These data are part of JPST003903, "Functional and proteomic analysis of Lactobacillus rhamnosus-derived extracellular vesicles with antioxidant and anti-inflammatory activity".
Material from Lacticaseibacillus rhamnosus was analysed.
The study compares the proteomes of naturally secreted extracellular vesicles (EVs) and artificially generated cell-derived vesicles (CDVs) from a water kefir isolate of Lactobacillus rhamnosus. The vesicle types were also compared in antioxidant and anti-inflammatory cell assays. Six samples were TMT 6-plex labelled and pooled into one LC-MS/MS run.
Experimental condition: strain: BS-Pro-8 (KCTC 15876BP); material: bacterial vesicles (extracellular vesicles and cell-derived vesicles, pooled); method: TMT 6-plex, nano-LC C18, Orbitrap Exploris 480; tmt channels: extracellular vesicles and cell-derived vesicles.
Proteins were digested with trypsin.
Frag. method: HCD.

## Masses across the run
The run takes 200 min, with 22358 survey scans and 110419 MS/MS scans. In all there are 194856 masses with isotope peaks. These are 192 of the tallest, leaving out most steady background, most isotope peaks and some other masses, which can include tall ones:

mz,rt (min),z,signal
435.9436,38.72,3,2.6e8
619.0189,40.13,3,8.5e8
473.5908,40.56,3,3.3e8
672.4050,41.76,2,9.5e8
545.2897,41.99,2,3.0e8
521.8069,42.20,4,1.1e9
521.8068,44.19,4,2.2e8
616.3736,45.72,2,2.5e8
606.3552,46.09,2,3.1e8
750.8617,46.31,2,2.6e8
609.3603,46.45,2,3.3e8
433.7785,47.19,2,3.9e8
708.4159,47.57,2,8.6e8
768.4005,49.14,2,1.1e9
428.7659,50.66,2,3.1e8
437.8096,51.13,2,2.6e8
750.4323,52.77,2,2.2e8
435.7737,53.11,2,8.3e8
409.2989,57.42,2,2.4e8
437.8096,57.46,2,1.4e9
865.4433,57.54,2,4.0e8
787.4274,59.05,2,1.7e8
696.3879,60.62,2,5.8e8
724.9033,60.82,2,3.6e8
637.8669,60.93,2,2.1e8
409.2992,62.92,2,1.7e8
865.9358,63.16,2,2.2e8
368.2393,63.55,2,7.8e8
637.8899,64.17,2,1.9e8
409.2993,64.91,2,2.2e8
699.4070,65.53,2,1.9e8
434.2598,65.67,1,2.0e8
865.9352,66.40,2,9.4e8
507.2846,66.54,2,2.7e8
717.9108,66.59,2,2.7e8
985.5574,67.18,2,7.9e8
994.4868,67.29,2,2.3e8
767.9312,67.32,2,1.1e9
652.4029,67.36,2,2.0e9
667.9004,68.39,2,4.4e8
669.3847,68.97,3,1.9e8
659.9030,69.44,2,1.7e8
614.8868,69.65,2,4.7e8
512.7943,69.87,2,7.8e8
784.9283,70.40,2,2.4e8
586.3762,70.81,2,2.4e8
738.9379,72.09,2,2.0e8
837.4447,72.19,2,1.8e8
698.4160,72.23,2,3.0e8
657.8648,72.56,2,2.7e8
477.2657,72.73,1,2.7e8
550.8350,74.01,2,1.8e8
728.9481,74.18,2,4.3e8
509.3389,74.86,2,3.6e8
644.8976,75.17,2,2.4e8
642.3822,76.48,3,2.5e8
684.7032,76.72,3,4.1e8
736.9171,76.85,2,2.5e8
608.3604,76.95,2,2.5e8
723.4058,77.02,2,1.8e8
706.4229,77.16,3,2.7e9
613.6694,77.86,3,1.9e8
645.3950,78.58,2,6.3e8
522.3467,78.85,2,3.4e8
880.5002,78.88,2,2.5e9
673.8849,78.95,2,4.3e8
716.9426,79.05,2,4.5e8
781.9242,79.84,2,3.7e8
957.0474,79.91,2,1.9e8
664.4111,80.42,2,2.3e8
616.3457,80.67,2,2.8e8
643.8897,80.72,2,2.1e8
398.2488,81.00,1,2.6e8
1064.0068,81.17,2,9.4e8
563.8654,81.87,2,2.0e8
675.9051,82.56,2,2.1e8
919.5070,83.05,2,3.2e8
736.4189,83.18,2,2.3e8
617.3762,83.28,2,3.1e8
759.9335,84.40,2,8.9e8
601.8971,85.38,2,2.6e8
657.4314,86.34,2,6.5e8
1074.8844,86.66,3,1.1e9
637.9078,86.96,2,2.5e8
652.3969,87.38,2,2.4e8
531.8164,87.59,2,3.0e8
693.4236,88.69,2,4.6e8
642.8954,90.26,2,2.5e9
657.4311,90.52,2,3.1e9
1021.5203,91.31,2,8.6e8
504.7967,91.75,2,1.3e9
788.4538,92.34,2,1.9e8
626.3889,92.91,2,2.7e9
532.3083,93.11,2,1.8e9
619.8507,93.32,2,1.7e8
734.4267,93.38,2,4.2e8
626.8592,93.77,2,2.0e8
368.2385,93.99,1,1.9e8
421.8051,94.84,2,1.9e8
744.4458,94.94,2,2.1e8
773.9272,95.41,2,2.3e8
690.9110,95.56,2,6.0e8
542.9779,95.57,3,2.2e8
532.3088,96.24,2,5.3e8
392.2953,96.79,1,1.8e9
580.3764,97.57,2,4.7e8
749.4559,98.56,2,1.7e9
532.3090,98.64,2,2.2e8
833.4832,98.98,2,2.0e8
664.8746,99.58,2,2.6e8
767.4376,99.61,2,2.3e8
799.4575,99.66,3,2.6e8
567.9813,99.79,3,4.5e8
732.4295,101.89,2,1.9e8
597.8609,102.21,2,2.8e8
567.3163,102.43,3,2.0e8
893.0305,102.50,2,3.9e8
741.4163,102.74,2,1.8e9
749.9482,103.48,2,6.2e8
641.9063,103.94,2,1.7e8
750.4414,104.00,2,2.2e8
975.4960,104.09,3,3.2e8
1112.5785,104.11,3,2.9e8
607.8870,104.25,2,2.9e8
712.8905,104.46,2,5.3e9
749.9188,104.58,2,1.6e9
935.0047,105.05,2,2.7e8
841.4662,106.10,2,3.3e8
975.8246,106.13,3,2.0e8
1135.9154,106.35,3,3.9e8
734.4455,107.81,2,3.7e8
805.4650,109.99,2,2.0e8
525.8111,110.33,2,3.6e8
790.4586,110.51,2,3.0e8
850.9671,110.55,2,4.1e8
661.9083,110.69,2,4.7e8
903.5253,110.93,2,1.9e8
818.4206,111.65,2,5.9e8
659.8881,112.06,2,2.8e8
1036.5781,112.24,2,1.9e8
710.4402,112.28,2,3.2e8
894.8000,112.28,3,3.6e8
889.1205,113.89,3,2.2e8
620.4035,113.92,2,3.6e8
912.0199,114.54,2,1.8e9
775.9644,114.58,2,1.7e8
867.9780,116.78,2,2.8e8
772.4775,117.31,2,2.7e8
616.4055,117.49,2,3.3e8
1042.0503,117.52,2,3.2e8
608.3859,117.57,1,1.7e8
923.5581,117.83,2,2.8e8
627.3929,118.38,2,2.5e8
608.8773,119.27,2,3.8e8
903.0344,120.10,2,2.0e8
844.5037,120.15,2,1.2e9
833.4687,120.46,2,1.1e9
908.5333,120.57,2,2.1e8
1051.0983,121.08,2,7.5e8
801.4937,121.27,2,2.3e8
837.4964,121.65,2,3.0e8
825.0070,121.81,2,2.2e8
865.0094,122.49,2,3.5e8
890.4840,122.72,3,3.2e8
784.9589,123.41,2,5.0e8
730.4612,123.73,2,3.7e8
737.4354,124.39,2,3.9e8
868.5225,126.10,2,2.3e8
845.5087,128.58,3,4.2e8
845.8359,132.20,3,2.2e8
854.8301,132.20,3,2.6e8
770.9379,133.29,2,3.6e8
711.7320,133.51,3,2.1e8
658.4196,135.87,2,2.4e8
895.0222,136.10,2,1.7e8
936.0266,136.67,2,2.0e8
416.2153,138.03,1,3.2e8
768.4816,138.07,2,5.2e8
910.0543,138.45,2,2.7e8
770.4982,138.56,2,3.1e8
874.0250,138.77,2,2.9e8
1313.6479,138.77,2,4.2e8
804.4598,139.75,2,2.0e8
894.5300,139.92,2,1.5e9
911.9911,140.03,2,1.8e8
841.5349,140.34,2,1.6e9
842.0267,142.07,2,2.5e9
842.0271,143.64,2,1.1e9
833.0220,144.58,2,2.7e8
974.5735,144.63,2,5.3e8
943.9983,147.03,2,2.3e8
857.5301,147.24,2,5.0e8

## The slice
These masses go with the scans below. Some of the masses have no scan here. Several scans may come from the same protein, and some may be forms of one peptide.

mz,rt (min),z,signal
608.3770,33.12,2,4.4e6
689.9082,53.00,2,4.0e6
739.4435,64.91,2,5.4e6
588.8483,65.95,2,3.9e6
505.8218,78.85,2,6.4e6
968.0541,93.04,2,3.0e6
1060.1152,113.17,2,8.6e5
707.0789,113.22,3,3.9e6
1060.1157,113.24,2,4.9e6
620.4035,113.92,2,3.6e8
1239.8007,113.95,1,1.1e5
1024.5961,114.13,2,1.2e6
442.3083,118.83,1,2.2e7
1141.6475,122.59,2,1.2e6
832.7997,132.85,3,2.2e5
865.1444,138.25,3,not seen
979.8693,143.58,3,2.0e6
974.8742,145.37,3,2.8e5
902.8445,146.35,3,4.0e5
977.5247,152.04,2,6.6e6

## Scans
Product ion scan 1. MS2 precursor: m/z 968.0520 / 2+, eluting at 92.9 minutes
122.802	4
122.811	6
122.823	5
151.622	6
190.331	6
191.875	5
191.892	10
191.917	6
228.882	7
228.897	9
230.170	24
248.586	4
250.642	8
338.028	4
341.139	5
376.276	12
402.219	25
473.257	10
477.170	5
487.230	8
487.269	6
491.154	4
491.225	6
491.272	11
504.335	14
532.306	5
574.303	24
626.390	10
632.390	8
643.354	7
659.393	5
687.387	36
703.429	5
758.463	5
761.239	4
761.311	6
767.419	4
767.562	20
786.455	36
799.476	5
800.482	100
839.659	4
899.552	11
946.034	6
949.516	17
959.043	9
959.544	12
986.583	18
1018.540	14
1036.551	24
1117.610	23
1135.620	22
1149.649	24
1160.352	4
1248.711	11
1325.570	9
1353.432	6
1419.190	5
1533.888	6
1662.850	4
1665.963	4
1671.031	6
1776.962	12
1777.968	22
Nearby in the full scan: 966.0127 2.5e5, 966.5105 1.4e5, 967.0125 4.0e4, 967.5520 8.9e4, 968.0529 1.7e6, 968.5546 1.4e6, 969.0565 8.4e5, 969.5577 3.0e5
Possible sequences:
1. [TMT6plex]-GDATLVYSVPAQQK[TMT6plex]: 99%
From: FAD-dependent oxidoreductase (E6L36_12780, A0A508YYN2)
Identified fragments: 376.276 (y1), 504.335 (y2), 632.390 (y3), 703.429 (y4), 800.482 (y5), 899.552 (y6), 986.583 (y7), 1149.649 (y8), 1248.711 (y9), 1533.888 (y12), 402.219 (b2), 473.257 (b3), 574.303 (b4), 687.387 (b5), 786.455 (b6), 949.516 (b7), 1036.551 (b8), 1135.620 (b9), 1018.540 (b8-18), 1117.610 (b9-18), 659.393 (a5), 758.463 (a6), 959.043 (parent-18^2+), 959.544 (parent-17^2+), 230.170 (whole tag)

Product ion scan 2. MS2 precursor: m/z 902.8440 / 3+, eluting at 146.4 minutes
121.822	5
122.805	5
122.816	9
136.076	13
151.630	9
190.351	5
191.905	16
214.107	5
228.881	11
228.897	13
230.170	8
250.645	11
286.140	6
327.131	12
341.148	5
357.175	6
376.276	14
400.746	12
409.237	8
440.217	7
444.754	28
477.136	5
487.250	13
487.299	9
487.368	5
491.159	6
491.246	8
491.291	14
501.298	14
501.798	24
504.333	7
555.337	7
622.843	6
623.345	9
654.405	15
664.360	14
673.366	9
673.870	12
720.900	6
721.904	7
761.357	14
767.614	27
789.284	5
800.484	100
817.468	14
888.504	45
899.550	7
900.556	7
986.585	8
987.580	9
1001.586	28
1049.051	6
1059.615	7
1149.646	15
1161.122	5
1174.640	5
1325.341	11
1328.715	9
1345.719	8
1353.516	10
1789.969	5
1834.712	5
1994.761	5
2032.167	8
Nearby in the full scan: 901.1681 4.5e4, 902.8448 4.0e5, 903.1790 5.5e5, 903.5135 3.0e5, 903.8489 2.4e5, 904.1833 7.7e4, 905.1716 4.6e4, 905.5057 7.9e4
Compared with scan 1, this peptide measures about 771.42 Da heavier. Recurring here: scan 1's y1, y2, y5, y6, y7 and y8. Moved by the same mass: that scan's b4 to 1345.719 (b11 here).
Possible sequences:
1. [TMT6plex]-LPDVYAIGDATLVYSVPAQQK[TMT6plex]: 99%
From: FAD-dependent oxidoreductase (E6L36_12780, A0A508YYN2)
Identified fragments: 376.276 (y1), 504.333 (y2), 800.484 (y5), 400.746 (y5^2+), 899.550 (y6), 986.585 (y7), 1149.646 (y8), 555.337 (b3), 654.405 (b4), 817.468 (b5), 888.504 (b6), 1001.586 (b7), 1345.719 (b11), 1789.969 (b15-18), 286.140 (int IGD), 357.175 (int AIGD), 136.076 (immonium Y), 230.170 (whole tag), 900.556 (y6 13C), 987.580 (y7 13C)

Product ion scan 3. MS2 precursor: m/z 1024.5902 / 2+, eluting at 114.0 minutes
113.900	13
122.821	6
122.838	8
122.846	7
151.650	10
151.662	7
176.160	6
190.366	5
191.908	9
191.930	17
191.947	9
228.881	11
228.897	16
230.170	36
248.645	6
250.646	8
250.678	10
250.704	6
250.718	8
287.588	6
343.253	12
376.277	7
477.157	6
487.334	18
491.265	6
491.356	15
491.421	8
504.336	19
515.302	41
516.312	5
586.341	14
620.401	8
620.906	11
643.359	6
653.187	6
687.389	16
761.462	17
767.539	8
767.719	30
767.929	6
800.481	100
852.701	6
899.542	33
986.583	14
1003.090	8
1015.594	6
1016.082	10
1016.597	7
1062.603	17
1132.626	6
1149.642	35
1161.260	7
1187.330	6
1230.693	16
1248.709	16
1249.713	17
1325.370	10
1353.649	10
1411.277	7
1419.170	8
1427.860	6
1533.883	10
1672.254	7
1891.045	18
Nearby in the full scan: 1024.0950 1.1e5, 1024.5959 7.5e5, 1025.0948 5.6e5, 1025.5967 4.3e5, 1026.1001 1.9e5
Compared with scan 1, the neutral mass is about 113.08 Da heavier. Recurring here: scan 1's y1, y2, y7 and y12. Moved by the same mass: scan 1's b2 to 515.302 (b3 here), b3 to 586.341 (b4 here), b4 to 687.389 (b5 here), b5 to 800.481 (b6 here), b6 to 899.542 (b7 here).
Possible sequences:
1. [TMT6plex]-IGDATLVYSVPAQQK[TMT6plex]: 99%
From: FAD-dependent oxidoreductase (E6L36_12780, A0A508YYN2)
Identified fragments: 376.277 (y1), 504.336 (y2), 986.583 (y7), 1533.883 (y12), 343.253 (b1), 515.302 (b3), 586.341 (b4), 687.389 (b5), 800.481 (b6), 899.542 (b7), 1062.603 (b8), 1149.642 (b9), 1248.709 (b10), 1132.626 (y8-17), 1230.693 (b10-18), 1015.594 (parent-18^2+), 1016.082 (parent-17^2+), 230.170 (whole tag), 1249.713 (b10 13C)

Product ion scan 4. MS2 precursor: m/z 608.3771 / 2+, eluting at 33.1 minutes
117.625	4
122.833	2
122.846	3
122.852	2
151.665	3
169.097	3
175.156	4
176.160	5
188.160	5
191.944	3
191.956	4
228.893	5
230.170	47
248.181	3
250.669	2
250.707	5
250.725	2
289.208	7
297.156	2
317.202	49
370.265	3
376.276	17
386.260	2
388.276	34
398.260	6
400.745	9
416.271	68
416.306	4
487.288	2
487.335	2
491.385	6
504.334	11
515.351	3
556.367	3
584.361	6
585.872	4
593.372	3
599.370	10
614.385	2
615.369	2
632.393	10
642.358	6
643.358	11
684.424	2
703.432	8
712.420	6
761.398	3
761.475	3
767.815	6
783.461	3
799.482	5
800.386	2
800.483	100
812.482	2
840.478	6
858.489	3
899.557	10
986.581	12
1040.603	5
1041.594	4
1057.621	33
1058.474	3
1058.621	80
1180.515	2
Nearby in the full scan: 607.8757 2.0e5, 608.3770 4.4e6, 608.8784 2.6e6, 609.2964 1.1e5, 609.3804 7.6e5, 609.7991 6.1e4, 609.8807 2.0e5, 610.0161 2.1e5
Relative to scan 1, the neutral mass is about 719.35 Da lighter. Shared peaks include that scan's y1, y2, y3, y4, y5 and y6. Moved by the same mass: that scan's b8 to 317.202 (b1 here), b9 to 416.271 (b2 here).
Possible sequences:
1. [TMT6plex]-SVPAQQK[TMT6plex]: 99%
From: FAD-dependent oxidoreductase (E6L36_12780, A0A508YYN2)
Identified fragments: 376.276 (y1), 504.334 (y2), 632.393 (y3), 703.432 (y4), 800.483 (y5), 400.745 (y5^2+), 899.557 (y6), 317.202 (b1), 416.271 (b2), 584.361 (b4), 712.420 (b5), 840.478 (b6), 614.385 (y3-18), 615.369 (y3-17), 783.461 (y5-17), 398.260 (b2-18), 289.208 (a1), 388.276 (a2), 556.367 (a4), 684.424 (a5), 812.482 (a6), 599.370 (parent-18^2+), 169.097 (int PA), 297.156 (int PAQ), 230.170 (whole tag)

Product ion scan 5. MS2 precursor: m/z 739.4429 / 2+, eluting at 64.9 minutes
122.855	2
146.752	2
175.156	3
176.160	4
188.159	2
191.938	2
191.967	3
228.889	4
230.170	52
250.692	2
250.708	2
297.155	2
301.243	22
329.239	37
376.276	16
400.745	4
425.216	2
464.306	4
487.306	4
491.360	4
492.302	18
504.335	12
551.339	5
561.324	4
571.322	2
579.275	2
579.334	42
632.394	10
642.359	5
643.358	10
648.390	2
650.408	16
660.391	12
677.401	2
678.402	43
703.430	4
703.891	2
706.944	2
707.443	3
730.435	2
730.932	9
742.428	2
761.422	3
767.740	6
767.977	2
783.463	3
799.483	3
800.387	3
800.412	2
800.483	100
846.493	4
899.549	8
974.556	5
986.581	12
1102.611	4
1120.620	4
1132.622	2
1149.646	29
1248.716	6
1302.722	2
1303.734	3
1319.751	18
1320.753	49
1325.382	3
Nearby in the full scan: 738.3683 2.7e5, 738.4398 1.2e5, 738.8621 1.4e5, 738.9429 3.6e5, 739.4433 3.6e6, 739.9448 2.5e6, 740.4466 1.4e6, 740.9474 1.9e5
Compared with scan 4, the neutral mass is about 262.13 Da heavier. Shared peaks include that scan's y1, y2, y3, y4, y5, y5^2+ and y6. Shifted by that mass: that scan's b1 to 579.334 (b3 here), b2 to 678.402 (b4 here), b4 to 846.493 (b6 here), b5 to 974.556 (b7 here), b6 to 1102.611 (b8 here).
Possible sequences:
1. [TMT6plex]-VYSVPAQQK[TMT6plex]: 99%
From: FAD-dependent oxidoreductase (E6L36_12780, A0A508YYN2)
Identified fragments: 376.276 (y1), 504.335 (y2), 632.394 (y3), 703.430 (y4), 800.483 (y5), 400.745 (y5^2+), 899.549 (y6), 986.581 (y7), 1149.646 (y8), 329.239 (b1), 492.302 (b2), 579.334 (b3), 678.402 (b4), 846.493 (b6), 974.556 (b7), 1102.611 (b8), 487.306 (y2-17), 783.463 (y5-17), 1132.622 (y8-17), 561.324 (b3-18), 660.391 (b4-18), 301.243 (a1), 464.306 (a2), 551.339 (a3), 650.408 (a4), 730.435 (parent-18^2+), 730.932 (parent-17^2+), 297.155 (int PAQ), 425.216 (int PAQQ), 230.170 (whole tag)

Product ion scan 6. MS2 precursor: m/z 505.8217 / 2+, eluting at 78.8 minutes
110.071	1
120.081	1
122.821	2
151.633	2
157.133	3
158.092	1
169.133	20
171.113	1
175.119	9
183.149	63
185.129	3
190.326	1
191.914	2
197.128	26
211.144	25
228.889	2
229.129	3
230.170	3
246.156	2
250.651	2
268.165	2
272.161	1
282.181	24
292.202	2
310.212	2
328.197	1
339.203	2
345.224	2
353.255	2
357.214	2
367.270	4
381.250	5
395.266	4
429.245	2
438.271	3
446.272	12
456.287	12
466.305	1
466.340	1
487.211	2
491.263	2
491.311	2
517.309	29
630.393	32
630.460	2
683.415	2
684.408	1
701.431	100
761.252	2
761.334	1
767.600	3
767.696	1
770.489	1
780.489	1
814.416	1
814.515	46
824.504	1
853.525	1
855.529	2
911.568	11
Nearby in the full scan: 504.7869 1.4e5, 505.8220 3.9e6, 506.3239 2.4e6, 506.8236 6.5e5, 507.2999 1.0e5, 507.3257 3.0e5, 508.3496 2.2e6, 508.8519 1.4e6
Possible sequences:
1. VPIALATVAR: 99%
From: FAD-dependent oxidoreductase (E6L36_12780, A0A508YYN2)
Identified fragments: 175.119 (y1), 246.156 (y2), 345.224 (y3), 446.272 (y4), 517.309 (y5), 630.393 (y6), 701.431 (y7), 814.515 (y8), 911.568 (y9), 456.287 (y9^2+), 197.128 (b2), 310.212 (b3), 381.250 (b4), 158.092 (y1-17), 229.129 (y2-17), 328.197 (y3-17), 429.245 (y4-17), 683.415 (y7-18), 684.408 (y7-17), 292.202 (b3-18), 169.133 (a2), 353.255 (a4), 157.133 (int IA-28), 171.113 (int VA), 183.149 (int PI-28), 185.129 (int IA), 211.144 (int PI), 272.161 (int ATV), 282.181 (int PIA), 357.214 (int ALAT), 395.266 (int PIAL), 466.305 (int PIALA)

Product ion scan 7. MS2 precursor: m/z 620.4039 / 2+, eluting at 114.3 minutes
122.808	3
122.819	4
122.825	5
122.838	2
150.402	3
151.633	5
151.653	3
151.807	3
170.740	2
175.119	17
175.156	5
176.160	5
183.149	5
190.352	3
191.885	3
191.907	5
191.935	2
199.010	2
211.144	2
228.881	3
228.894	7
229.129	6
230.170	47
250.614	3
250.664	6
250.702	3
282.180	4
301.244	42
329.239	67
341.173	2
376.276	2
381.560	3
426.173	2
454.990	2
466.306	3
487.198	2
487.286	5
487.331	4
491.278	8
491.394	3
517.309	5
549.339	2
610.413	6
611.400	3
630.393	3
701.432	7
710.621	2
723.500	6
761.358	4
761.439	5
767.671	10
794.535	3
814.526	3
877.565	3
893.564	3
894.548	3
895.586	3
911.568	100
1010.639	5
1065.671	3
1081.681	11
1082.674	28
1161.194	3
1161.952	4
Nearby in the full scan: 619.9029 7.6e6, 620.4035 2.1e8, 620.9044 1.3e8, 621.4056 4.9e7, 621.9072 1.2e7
Compared with scan 6, this peptide measures about 229.16 Da heavier. Shared peaks include scan 6's y1, y5, y6, y7 and y9. Moved by the same mass: that scan's b4 to 610.413.
Possible sequences:
1. [TMT6plex]-VPIALATVAR: 99%
From: FAD-dependent oxidoreductase (E6L36_12780, A0A508YYN2)
Identified fragments: 175.119 (y1), 517.309 (y5), 630.393 (y6), 701.432 (y7), 911.568 (y9), 329.239 (b1), 610.413 (b4), 723.500 (b5), 794.535 (b6), 895.586 (b7), 229.129 (y2-17), 893.564 (y9-18), 894.548 (y9-17), 877.565 (b7-18), 301.244 (a1), 611.400 (parent-18^2+), 183.149 (int PI-28), 211.144 (int PI), 282.180 (int PIA), 466.306 (int PIALA), 230.170 (whole tag)

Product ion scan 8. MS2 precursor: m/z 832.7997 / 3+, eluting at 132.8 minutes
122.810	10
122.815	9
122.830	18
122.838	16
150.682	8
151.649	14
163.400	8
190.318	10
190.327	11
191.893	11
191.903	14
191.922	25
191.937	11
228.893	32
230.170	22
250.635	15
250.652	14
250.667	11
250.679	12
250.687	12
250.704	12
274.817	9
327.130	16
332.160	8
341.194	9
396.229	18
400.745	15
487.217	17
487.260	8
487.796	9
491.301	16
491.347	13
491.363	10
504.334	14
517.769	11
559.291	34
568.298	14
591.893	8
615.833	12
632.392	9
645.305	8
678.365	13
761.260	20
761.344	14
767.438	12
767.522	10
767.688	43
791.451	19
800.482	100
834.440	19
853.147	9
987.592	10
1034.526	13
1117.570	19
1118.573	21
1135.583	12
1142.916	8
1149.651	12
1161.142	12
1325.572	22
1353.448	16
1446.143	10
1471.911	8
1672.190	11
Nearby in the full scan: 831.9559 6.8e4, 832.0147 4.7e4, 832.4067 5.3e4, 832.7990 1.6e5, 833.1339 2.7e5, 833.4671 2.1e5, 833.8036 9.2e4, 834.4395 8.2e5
Relative to scan 2, the neutral mass is about 210.13 Da lighter. Shared peaks include scan 2's y2, y5, y5^2+ and y8. Shifted by that mass: scan 2's b6 to 678.365 (b4 here), b7 to 791.451 (b5 here), b11 to 1135.583 (b9 here).
Possible sequences:
1. [TMT6plex]-DVYAIGDATLVYSVPAQQK[TMT6plex]: 99%
From: FAD-dependent oxidoreductase (E6L36_12780, A0A508YYN2)
Identified fragments: 504.334 (y2), 632.392 (y3), 800.482 (y5), 400.745 (y5^2+), 1149.651 (y8), 767.438 (y12^2+), 678.365 (b4), 791.451 (b5), 1034.526 (b8), 1135.583 (b9), 1117.570 (b9-18), 230.170 (whole tag), 1118.573 (b9-18 13C)

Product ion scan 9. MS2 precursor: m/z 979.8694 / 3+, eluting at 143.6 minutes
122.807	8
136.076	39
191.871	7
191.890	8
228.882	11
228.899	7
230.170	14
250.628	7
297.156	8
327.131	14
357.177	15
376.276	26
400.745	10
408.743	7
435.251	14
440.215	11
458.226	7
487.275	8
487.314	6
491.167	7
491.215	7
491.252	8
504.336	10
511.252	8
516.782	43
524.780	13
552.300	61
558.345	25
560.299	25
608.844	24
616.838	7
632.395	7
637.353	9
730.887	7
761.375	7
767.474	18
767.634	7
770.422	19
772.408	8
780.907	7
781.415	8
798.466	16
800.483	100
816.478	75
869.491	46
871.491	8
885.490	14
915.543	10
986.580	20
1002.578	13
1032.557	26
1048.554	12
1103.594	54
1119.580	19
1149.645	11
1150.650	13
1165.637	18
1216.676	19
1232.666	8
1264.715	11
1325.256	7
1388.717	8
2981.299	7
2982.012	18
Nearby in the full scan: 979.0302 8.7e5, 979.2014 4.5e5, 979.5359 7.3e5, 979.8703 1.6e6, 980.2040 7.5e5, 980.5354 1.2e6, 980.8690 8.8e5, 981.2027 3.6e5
Against scan 1, the neutral mass is about 1002.50 Da heavier. Recurring here: scan 1's y1, y2 and y3.
Possible sequences:
1. [TMT6plex]-TNLPDVYAIGDATLVYSVP[Oxidation]AQQK[TMT6plex]: 75%
From: FAD-dependent oxidoreductase (E6L36_12780, A0A508YYN2), if the peptide is right
Identified fragments: 376.276 (y1), 504.336 (y2), 632.395 (y3), 816.478 (y5), 408.743 (y5^2+), 915.543 (y6), 1002.578 (y7), 1165.637 (y8), 1264.715 (y9), 558.345 (b3), 770.422 (b5), 869.491 (b6), 1032.557 (b7), 1103.594 (b8), 1216.676 (b9), 1388.717 (b11), 487.314 (y2-17), 357.177 (int AIGD), 440.215 (int NLPD), 136.076 (immonium Y), 230.170 (whole tag)

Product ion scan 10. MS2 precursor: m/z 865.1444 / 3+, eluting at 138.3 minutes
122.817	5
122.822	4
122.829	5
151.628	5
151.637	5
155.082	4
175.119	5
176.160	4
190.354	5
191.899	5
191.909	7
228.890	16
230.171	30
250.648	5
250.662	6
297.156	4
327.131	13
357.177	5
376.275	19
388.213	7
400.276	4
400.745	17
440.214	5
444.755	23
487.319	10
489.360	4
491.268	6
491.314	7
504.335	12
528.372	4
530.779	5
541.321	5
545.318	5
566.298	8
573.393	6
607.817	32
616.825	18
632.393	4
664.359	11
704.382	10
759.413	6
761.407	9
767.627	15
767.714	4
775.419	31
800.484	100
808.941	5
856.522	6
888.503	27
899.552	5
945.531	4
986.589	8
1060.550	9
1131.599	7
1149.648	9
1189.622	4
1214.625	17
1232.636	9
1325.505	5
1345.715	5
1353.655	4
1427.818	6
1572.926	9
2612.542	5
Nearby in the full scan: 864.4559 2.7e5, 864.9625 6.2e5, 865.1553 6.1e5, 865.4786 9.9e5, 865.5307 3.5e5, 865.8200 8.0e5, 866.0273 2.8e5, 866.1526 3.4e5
Against scan 8, this peptide measures about 97.03 Da heavier. The peaks in common include scan 8's y2, y3, y5, y5^2+ and y8. Moved by the same mass: scan 8's b5 to 888.503 (b6 here), b9 to 1232.636 (b10 here).
Possible sequences:
1. [TMT6plex]-PDVYAIGDATLVYSVPAQQK[TMT6plex]: 99%
From: FAD-dependent oxidoreductase (E6L36_12780, A0A508YYN2)
Identified fragments: 376.275 (y1), 504.335 (y2), 632.393 (y3), 800.484 (y5), 400.745 (y5^2+), 899.552 (y6), 986.589 (y7), 1149.648 (y8), 541.321 (b3), 704.382 (b4), 775.419 (b5), 888.503 (b6), 945.531 (b7), 1060.550 (b8), 1131.599 (b9), 1232.636 (b10), 1345.715 (b11), 1214.625 (b10-18), 297.156 (int PAQ), 357.177 (int AIGD), 230.171 (whole tag)

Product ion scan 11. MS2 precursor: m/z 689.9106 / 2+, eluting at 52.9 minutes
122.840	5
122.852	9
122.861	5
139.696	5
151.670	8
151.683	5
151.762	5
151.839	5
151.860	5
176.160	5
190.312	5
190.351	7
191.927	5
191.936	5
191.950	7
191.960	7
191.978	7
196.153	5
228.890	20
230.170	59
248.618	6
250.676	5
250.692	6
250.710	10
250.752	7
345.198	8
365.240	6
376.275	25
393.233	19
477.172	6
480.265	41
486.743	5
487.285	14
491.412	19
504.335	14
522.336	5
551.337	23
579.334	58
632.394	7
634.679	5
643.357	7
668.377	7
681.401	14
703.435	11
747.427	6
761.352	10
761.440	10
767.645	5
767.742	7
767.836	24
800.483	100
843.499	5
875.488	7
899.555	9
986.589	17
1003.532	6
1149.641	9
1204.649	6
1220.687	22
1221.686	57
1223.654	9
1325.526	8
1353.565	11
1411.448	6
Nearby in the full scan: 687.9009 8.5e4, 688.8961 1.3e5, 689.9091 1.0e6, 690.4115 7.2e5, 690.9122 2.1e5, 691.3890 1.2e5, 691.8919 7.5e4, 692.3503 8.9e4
Against scan 5, the neutral mass is about 99.06 Da lighter. Recurring here: scan 5's y1, y2, y3, y4, y5, y6 and y7. Shifted by that mass: scan 5's b2 to 393.233 (b1 here), b3 to 480.265 (b2 here), b4 to 579.334 (b3 here), b6 to 747.427 (b5 here), b7 to 875.488 (b6 here).
Possible sequences:
1. [TMT6plex]-YSVPAQQK[TMT6plex]: 99%
From: FAD-dependent oxidoreductase (E6L36_12780, A0A508YYN2)
Identified fragments: 376.275 (y1), 504.335 (y2), 632.394 (y3), 703.435 (y4), 800.483 (y5), 899.555 (y6), 986.589 (y7), 393.233 (b1), 480.265 (b2), 579.334 (b3), 747.427 (b5), 875.488 (b6), 1003.532 (b7), 365.240 (a1), 551.337 (a3), 681.401 (parent-17^2+), 230.170 (whole tag)

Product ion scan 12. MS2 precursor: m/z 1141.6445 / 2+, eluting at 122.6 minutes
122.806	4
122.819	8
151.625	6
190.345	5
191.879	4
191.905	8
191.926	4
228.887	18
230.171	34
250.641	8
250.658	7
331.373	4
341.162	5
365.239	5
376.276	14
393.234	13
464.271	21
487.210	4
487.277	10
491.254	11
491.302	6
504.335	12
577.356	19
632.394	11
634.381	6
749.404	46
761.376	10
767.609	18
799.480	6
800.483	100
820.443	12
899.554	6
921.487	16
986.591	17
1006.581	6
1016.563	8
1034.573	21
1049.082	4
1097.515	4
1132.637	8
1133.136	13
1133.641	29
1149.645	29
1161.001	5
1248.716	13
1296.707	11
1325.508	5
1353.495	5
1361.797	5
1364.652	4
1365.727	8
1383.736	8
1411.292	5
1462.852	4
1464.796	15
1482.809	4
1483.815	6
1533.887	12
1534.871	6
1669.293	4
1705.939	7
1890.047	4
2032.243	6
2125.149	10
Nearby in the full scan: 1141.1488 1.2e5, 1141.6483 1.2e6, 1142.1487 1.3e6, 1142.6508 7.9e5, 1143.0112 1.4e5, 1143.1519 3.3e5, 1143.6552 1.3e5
Compared with scan 8, the neutral mass is about 214.10 Da lighter. The peaks in common include scan 8's y2, y3, y5 and y8. Shifted by that mass: that scan's b4 to 464.271 (b2 here), b5 to 577.356 (b3 here), b9 to 921.487 (b7 here).
Possible sequences:
1. [TMT6plex]-YAIGDATLVYSVPAQQK[TMT6plex]: 99%
From: FAD-dependent oxidoreductase (E6L36_12780, A0A508YYN2)
Identified fragments: 376.276 (y1), 504.335 (y2), 632.394 (y3), 800.483 (y5), 899.554 (y6), 986.591 (y7), 1149.645 (y8), 1248.716 (y9), 1361.797 (y10), 1462.852 (y11), 1533.887 (y12), 1705.939 (y14), 1890.047 (y16), 393.234 (b1), 464.271 (b2), 577.356 (b3), 634.381 (b4), 749.404 (b5), 820.443 (b6), 921.487 (b7), 1034.573 (b8), 1133.641 (b9), 1296.707 (b10), 1383.736 (b11), 1482.809 (b12), 1016.563 (b8-18), 1365.727 (b11-18), 1464.796 (b12-18), 365.239 (a1), 1006.581 (a8), 1132.637 (parent-18^2+), 1133.136 (parent-17^2+), 230.171 (whole tag), 1483.815 (b12 13C)

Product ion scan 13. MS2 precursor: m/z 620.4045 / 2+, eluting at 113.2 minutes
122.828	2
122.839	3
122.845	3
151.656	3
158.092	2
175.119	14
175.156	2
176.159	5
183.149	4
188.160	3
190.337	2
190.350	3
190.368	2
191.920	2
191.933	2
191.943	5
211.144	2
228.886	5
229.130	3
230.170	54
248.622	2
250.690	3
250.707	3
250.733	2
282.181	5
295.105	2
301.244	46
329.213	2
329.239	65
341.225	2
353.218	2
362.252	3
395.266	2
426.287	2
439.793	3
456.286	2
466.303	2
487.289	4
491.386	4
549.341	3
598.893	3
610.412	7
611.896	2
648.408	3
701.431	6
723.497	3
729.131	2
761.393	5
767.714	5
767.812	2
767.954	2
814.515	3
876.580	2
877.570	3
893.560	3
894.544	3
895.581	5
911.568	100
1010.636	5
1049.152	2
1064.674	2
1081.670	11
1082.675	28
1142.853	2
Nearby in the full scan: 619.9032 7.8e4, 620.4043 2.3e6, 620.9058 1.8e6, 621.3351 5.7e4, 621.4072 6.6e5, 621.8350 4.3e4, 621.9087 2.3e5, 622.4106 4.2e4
The same precursor as scan 7. Recurring here: that scan's b1, b4, b5, b7, y1, y7 and y9.
Possible sequences:
1. [TMT6plex]-VPIALATVAR: 99%
From: FAD-dependent oxidoreductase (E6L36_12780, A0A508YYN2)
Identified fragments: 175.119 (y1), 701.431 (y7), 814.515 (y8), 911.568 (y9), 456.286 (y9^2+), 329.239 (b1), 426.287 (b2), 610.412 (b4), 723.497 (b5), 895.581 (b7), 158.092 (y1-17), 229.130 (y2-17), 893.560 (y9-18), 894.544 (y9-17), 877.570 (b7-18), 301.244 (a1), 183.149 (int PI-28), 211.144 (int PI), 282.181 (int PIA), 395.266 (int PIAL), 466.303 (int PIALA), 230.170 (whole tag)

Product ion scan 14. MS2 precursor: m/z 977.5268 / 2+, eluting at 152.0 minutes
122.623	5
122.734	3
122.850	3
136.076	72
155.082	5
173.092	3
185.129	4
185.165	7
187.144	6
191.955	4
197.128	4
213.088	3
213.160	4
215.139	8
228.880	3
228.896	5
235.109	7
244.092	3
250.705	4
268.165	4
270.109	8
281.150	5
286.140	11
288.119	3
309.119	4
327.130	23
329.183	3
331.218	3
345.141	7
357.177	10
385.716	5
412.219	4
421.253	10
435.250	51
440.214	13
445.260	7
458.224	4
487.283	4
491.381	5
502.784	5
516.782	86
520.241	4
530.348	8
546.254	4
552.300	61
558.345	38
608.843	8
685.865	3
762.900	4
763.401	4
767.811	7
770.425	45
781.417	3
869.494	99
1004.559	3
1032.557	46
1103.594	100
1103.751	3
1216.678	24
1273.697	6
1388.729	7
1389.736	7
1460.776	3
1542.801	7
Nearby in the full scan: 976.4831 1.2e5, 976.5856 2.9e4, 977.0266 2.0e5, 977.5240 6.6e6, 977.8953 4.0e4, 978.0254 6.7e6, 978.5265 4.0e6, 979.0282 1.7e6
Possible sequences:
1. [TMT6plex]-TNLPDVYAIGDATLVY: 99%
From: FAD-dependent oxidoreductase (E6L36_12780, A0A508YYN2)
Identified fragments: 281.150 (y2), 331.218 (b1), 445.260 (b2), 558.345 (b3), 770.425 (b5), 869.494 (b6), 1032.557 (b7), 1103.594 (b8), 1216.678 (b9), 1273.697 (b10), 1388.729 (b11), 1542.801 (b13-18), 530.348 (a3), 1004.559 (a7), 155.082 (int AT-18), 173.092 (int AT), 185.129 (int AI), 185.165 (int LV-28), 187.144 (int TL-28), 197.128 (int TL-18), 213.088 (int PD), 213.160 (int LV), 215.139 (int TL), 235.109 (int YA), 244.092 (int GDA), 270.109 (int DAT-18), 286.140 (int IGD), 288.119 (int DAT), 345.141 (int GDAT), 357.177 (int AIGD), 440.214 (int NLPD), 546.254 (int PDVYA), 136.076 (immonium Y), 1389.736 (b11 13C)

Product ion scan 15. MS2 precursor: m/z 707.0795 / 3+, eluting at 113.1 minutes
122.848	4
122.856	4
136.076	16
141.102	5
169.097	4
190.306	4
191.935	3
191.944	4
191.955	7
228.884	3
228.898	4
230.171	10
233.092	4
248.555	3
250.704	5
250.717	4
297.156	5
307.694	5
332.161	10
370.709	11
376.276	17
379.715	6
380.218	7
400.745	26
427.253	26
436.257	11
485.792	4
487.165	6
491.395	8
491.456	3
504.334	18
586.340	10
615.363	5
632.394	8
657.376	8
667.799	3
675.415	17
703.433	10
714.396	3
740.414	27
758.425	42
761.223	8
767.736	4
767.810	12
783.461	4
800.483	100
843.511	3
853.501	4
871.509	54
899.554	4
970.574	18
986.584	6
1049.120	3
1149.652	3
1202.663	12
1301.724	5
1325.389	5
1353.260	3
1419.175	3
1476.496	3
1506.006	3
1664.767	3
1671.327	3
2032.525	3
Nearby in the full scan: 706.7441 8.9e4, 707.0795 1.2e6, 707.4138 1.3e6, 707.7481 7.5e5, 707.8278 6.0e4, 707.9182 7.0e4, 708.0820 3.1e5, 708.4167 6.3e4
Relative to scan 3, this peptide measures about 71.05 Da heavier. Recurring here: that scan's y1, y2 and y7. Moved by the same mass: that scan's b3 to 586.340 (b4 here), b4 to 657.376 (b5 here), b5 to 758.425 (b6 here), b7 to 970.574 (b8 here).
Possible sequences:
1. [TMT6plex]-AIGDATLVYSVPAQQK[TMT6plex]: 99%
From: FAD-dependent oxidoreductase (E6L36_12780, A0A508YYN2)
Identified fragments: 376.276 (y1), 504.334 (y2), 632.394 (y3), 703.433 (y4), 800.483 (y5), 400.745 (y5^2+), 899.554 (y6), 986.584 (y7), 1149.652 (y8), 586.340 (b4), 657.376 (b5), 758.425 (b6), 871.509 (b7), 970.574 (b8), 615.363 (y3-17), 783.461 (y5-17), 740.414 (b6-18), 853.501 (b7-18), 1202.663 (b10-18), 1301.724 (b11-18), 843.511 (a7), 141.102 (int PA-28), 169.097 (int PA), 297.156 (int PAQ), 136.076 (immonium Y), 230.171 (whole tag)

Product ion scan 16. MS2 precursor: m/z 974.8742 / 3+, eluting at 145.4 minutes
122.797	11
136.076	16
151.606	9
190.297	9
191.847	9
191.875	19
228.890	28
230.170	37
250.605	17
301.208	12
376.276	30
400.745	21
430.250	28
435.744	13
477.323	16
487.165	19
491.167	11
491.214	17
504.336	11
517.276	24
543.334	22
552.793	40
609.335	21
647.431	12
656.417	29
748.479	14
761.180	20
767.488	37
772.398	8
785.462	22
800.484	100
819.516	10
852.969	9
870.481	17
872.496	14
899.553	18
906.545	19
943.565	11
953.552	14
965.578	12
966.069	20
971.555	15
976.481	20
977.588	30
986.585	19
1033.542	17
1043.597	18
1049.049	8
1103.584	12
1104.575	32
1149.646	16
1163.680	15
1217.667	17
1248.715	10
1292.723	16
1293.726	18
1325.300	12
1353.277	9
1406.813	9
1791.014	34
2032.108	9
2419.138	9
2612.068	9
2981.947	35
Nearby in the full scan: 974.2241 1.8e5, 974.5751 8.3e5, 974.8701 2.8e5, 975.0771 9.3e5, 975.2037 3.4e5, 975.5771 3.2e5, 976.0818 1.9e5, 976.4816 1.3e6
Compared with scan 2, this peptide measures about 216.09 Da heavier. Recurring here: that scan's y1, y2, y5, y5^2+, y6, y7 and y8. Moved by the same mass: that scan's b4 to 870.481 (b6 here), b5 to 1033.542 (b7 here), b6 to 1104.575 (b8 here), b7 to 1217.667 (b9 here).
Possible sequences:
1. [TMT6plex]-TN[Deamidated]LPDVYAIGDATLVYSVPAQQK[TMT6plex]: 90%
From: FAD-dependent oxidoreductase (E6L36_12780, A0A508YYN2)
Identified fragments: 376.276 (y1), 504.336 (y2), 800.484 (y5), 400.745 (y5^2+), 899.553 (y6), 986.585 (y7), 1149.646 (y8), 1248.715 (y9), 870.481 (b6), 1033.542 (b7), 1104.575 (b8), 1217.667 (b9), 136.076 (immonium Y), 230.170 (whole tag)

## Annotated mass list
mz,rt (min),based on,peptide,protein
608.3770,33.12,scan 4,[TMT6plex]-SVPAQQK[TMT6plex],FAD-dependent oxidoreductase (A0A508YYN2)
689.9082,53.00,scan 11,[TMT6plex]-YSVPAQQK[TMT6plex],FAD-dependent oxidoreductase (A0A508YYN2)
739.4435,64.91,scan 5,[TMT6plex]-VYSVPAQQK[TMT6plex],FAD-dependent oxidoreductase (A0A508YYN2)
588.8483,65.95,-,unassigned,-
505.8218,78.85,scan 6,VPIALATVAR,FAD-dependent oxidoreductase (A0A508YYN2)
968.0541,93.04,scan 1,[TMT6plex]-GDATLVYSVPAQQK[TMT6plex],FAD-dependent oxidoreductase (A0A508YYN2)
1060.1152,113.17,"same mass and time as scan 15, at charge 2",[TMT6plex]-AIGDATLVYSVPAQQK[TMT6plex],FAD-dependent oxidoreductase (A0A508YYN2)
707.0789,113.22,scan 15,[TMT6plex]-AIGDATLVYSVPAQQK[TMT6plex],FAD-dependent oxidoreductase (A0A508YYN2)
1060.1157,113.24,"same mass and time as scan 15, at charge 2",[TMT6plex]-AIGDATLVYSVPAQQK[TMT6plex],FAD-dependent oxidoreductase (A0A508YYN2)
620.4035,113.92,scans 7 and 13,[TMT6plex]-VPIALATVAR,FAD-dependent oxidoreductase (A0A508YYN2)
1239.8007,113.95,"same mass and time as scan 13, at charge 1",[TMT6plex]-VPIALATVAR,FAD-dependent oxidoreductase (A0A508YYN2)
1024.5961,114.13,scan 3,[TMT6plex]-IGDATLVYSVPAQQK[TMT6plex],FAD-dependent oxidoreductase (A0A508YYN2)
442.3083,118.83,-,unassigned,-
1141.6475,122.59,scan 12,[TMT6plex]-YAIGDATLVYSVPAQQK[TMT6plex],FAD-dependent oxidoreductase (A0A508YYN2)
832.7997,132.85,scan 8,[TMT6plex]-DVYAIGDATLVYSVPAQQK[TMT6plex],FAD-dependent oxidoreductase (A0A508YYN2)
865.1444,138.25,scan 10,[TMT6plex]-PDVYAIGDATLVYSVPAQQK[TMT6plex],FAD-dependent oxidoreductase (A0A508YYN2)
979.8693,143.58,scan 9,[TMT6plex]-TNLPDVYAIGDATLVYSVP[Oxidation]AQQK[TMT6plex] (uncertain),"FAD-dependent oxidoreductase (A0A508YYN2), if the peptide is right"
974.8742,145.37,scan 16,[TMT6plex]-TN[Deamidated]LPDVYAIGDATLVYSVPAQQK[TMT6plex],FAD-dependent oxidoreductase (A0A508YYN2)
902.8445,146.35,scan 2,[TMT6plex]-LPDVYAIGDATLVYSVPAQQK[TMT6plex],FAD-dependent oxidoreductase (A0A508YYN2)
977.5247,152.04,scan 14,[TMT6plex]-TNLPDVYAIGDATLVY,FAD-dependent oxidoreductase (A0A508YYN2)

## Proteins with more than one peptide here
- Scans 1, 2, 3, 4, 5, 6, 7, 8, 10, 11, 12, 13, 14, 15 and 16: 13 peptides of FAD-dependent oxidoreductase (E6L36_12780, A0A508YYN2). These scans cover residues 274-306 of its 456 residues. Scan 9 may belong here too.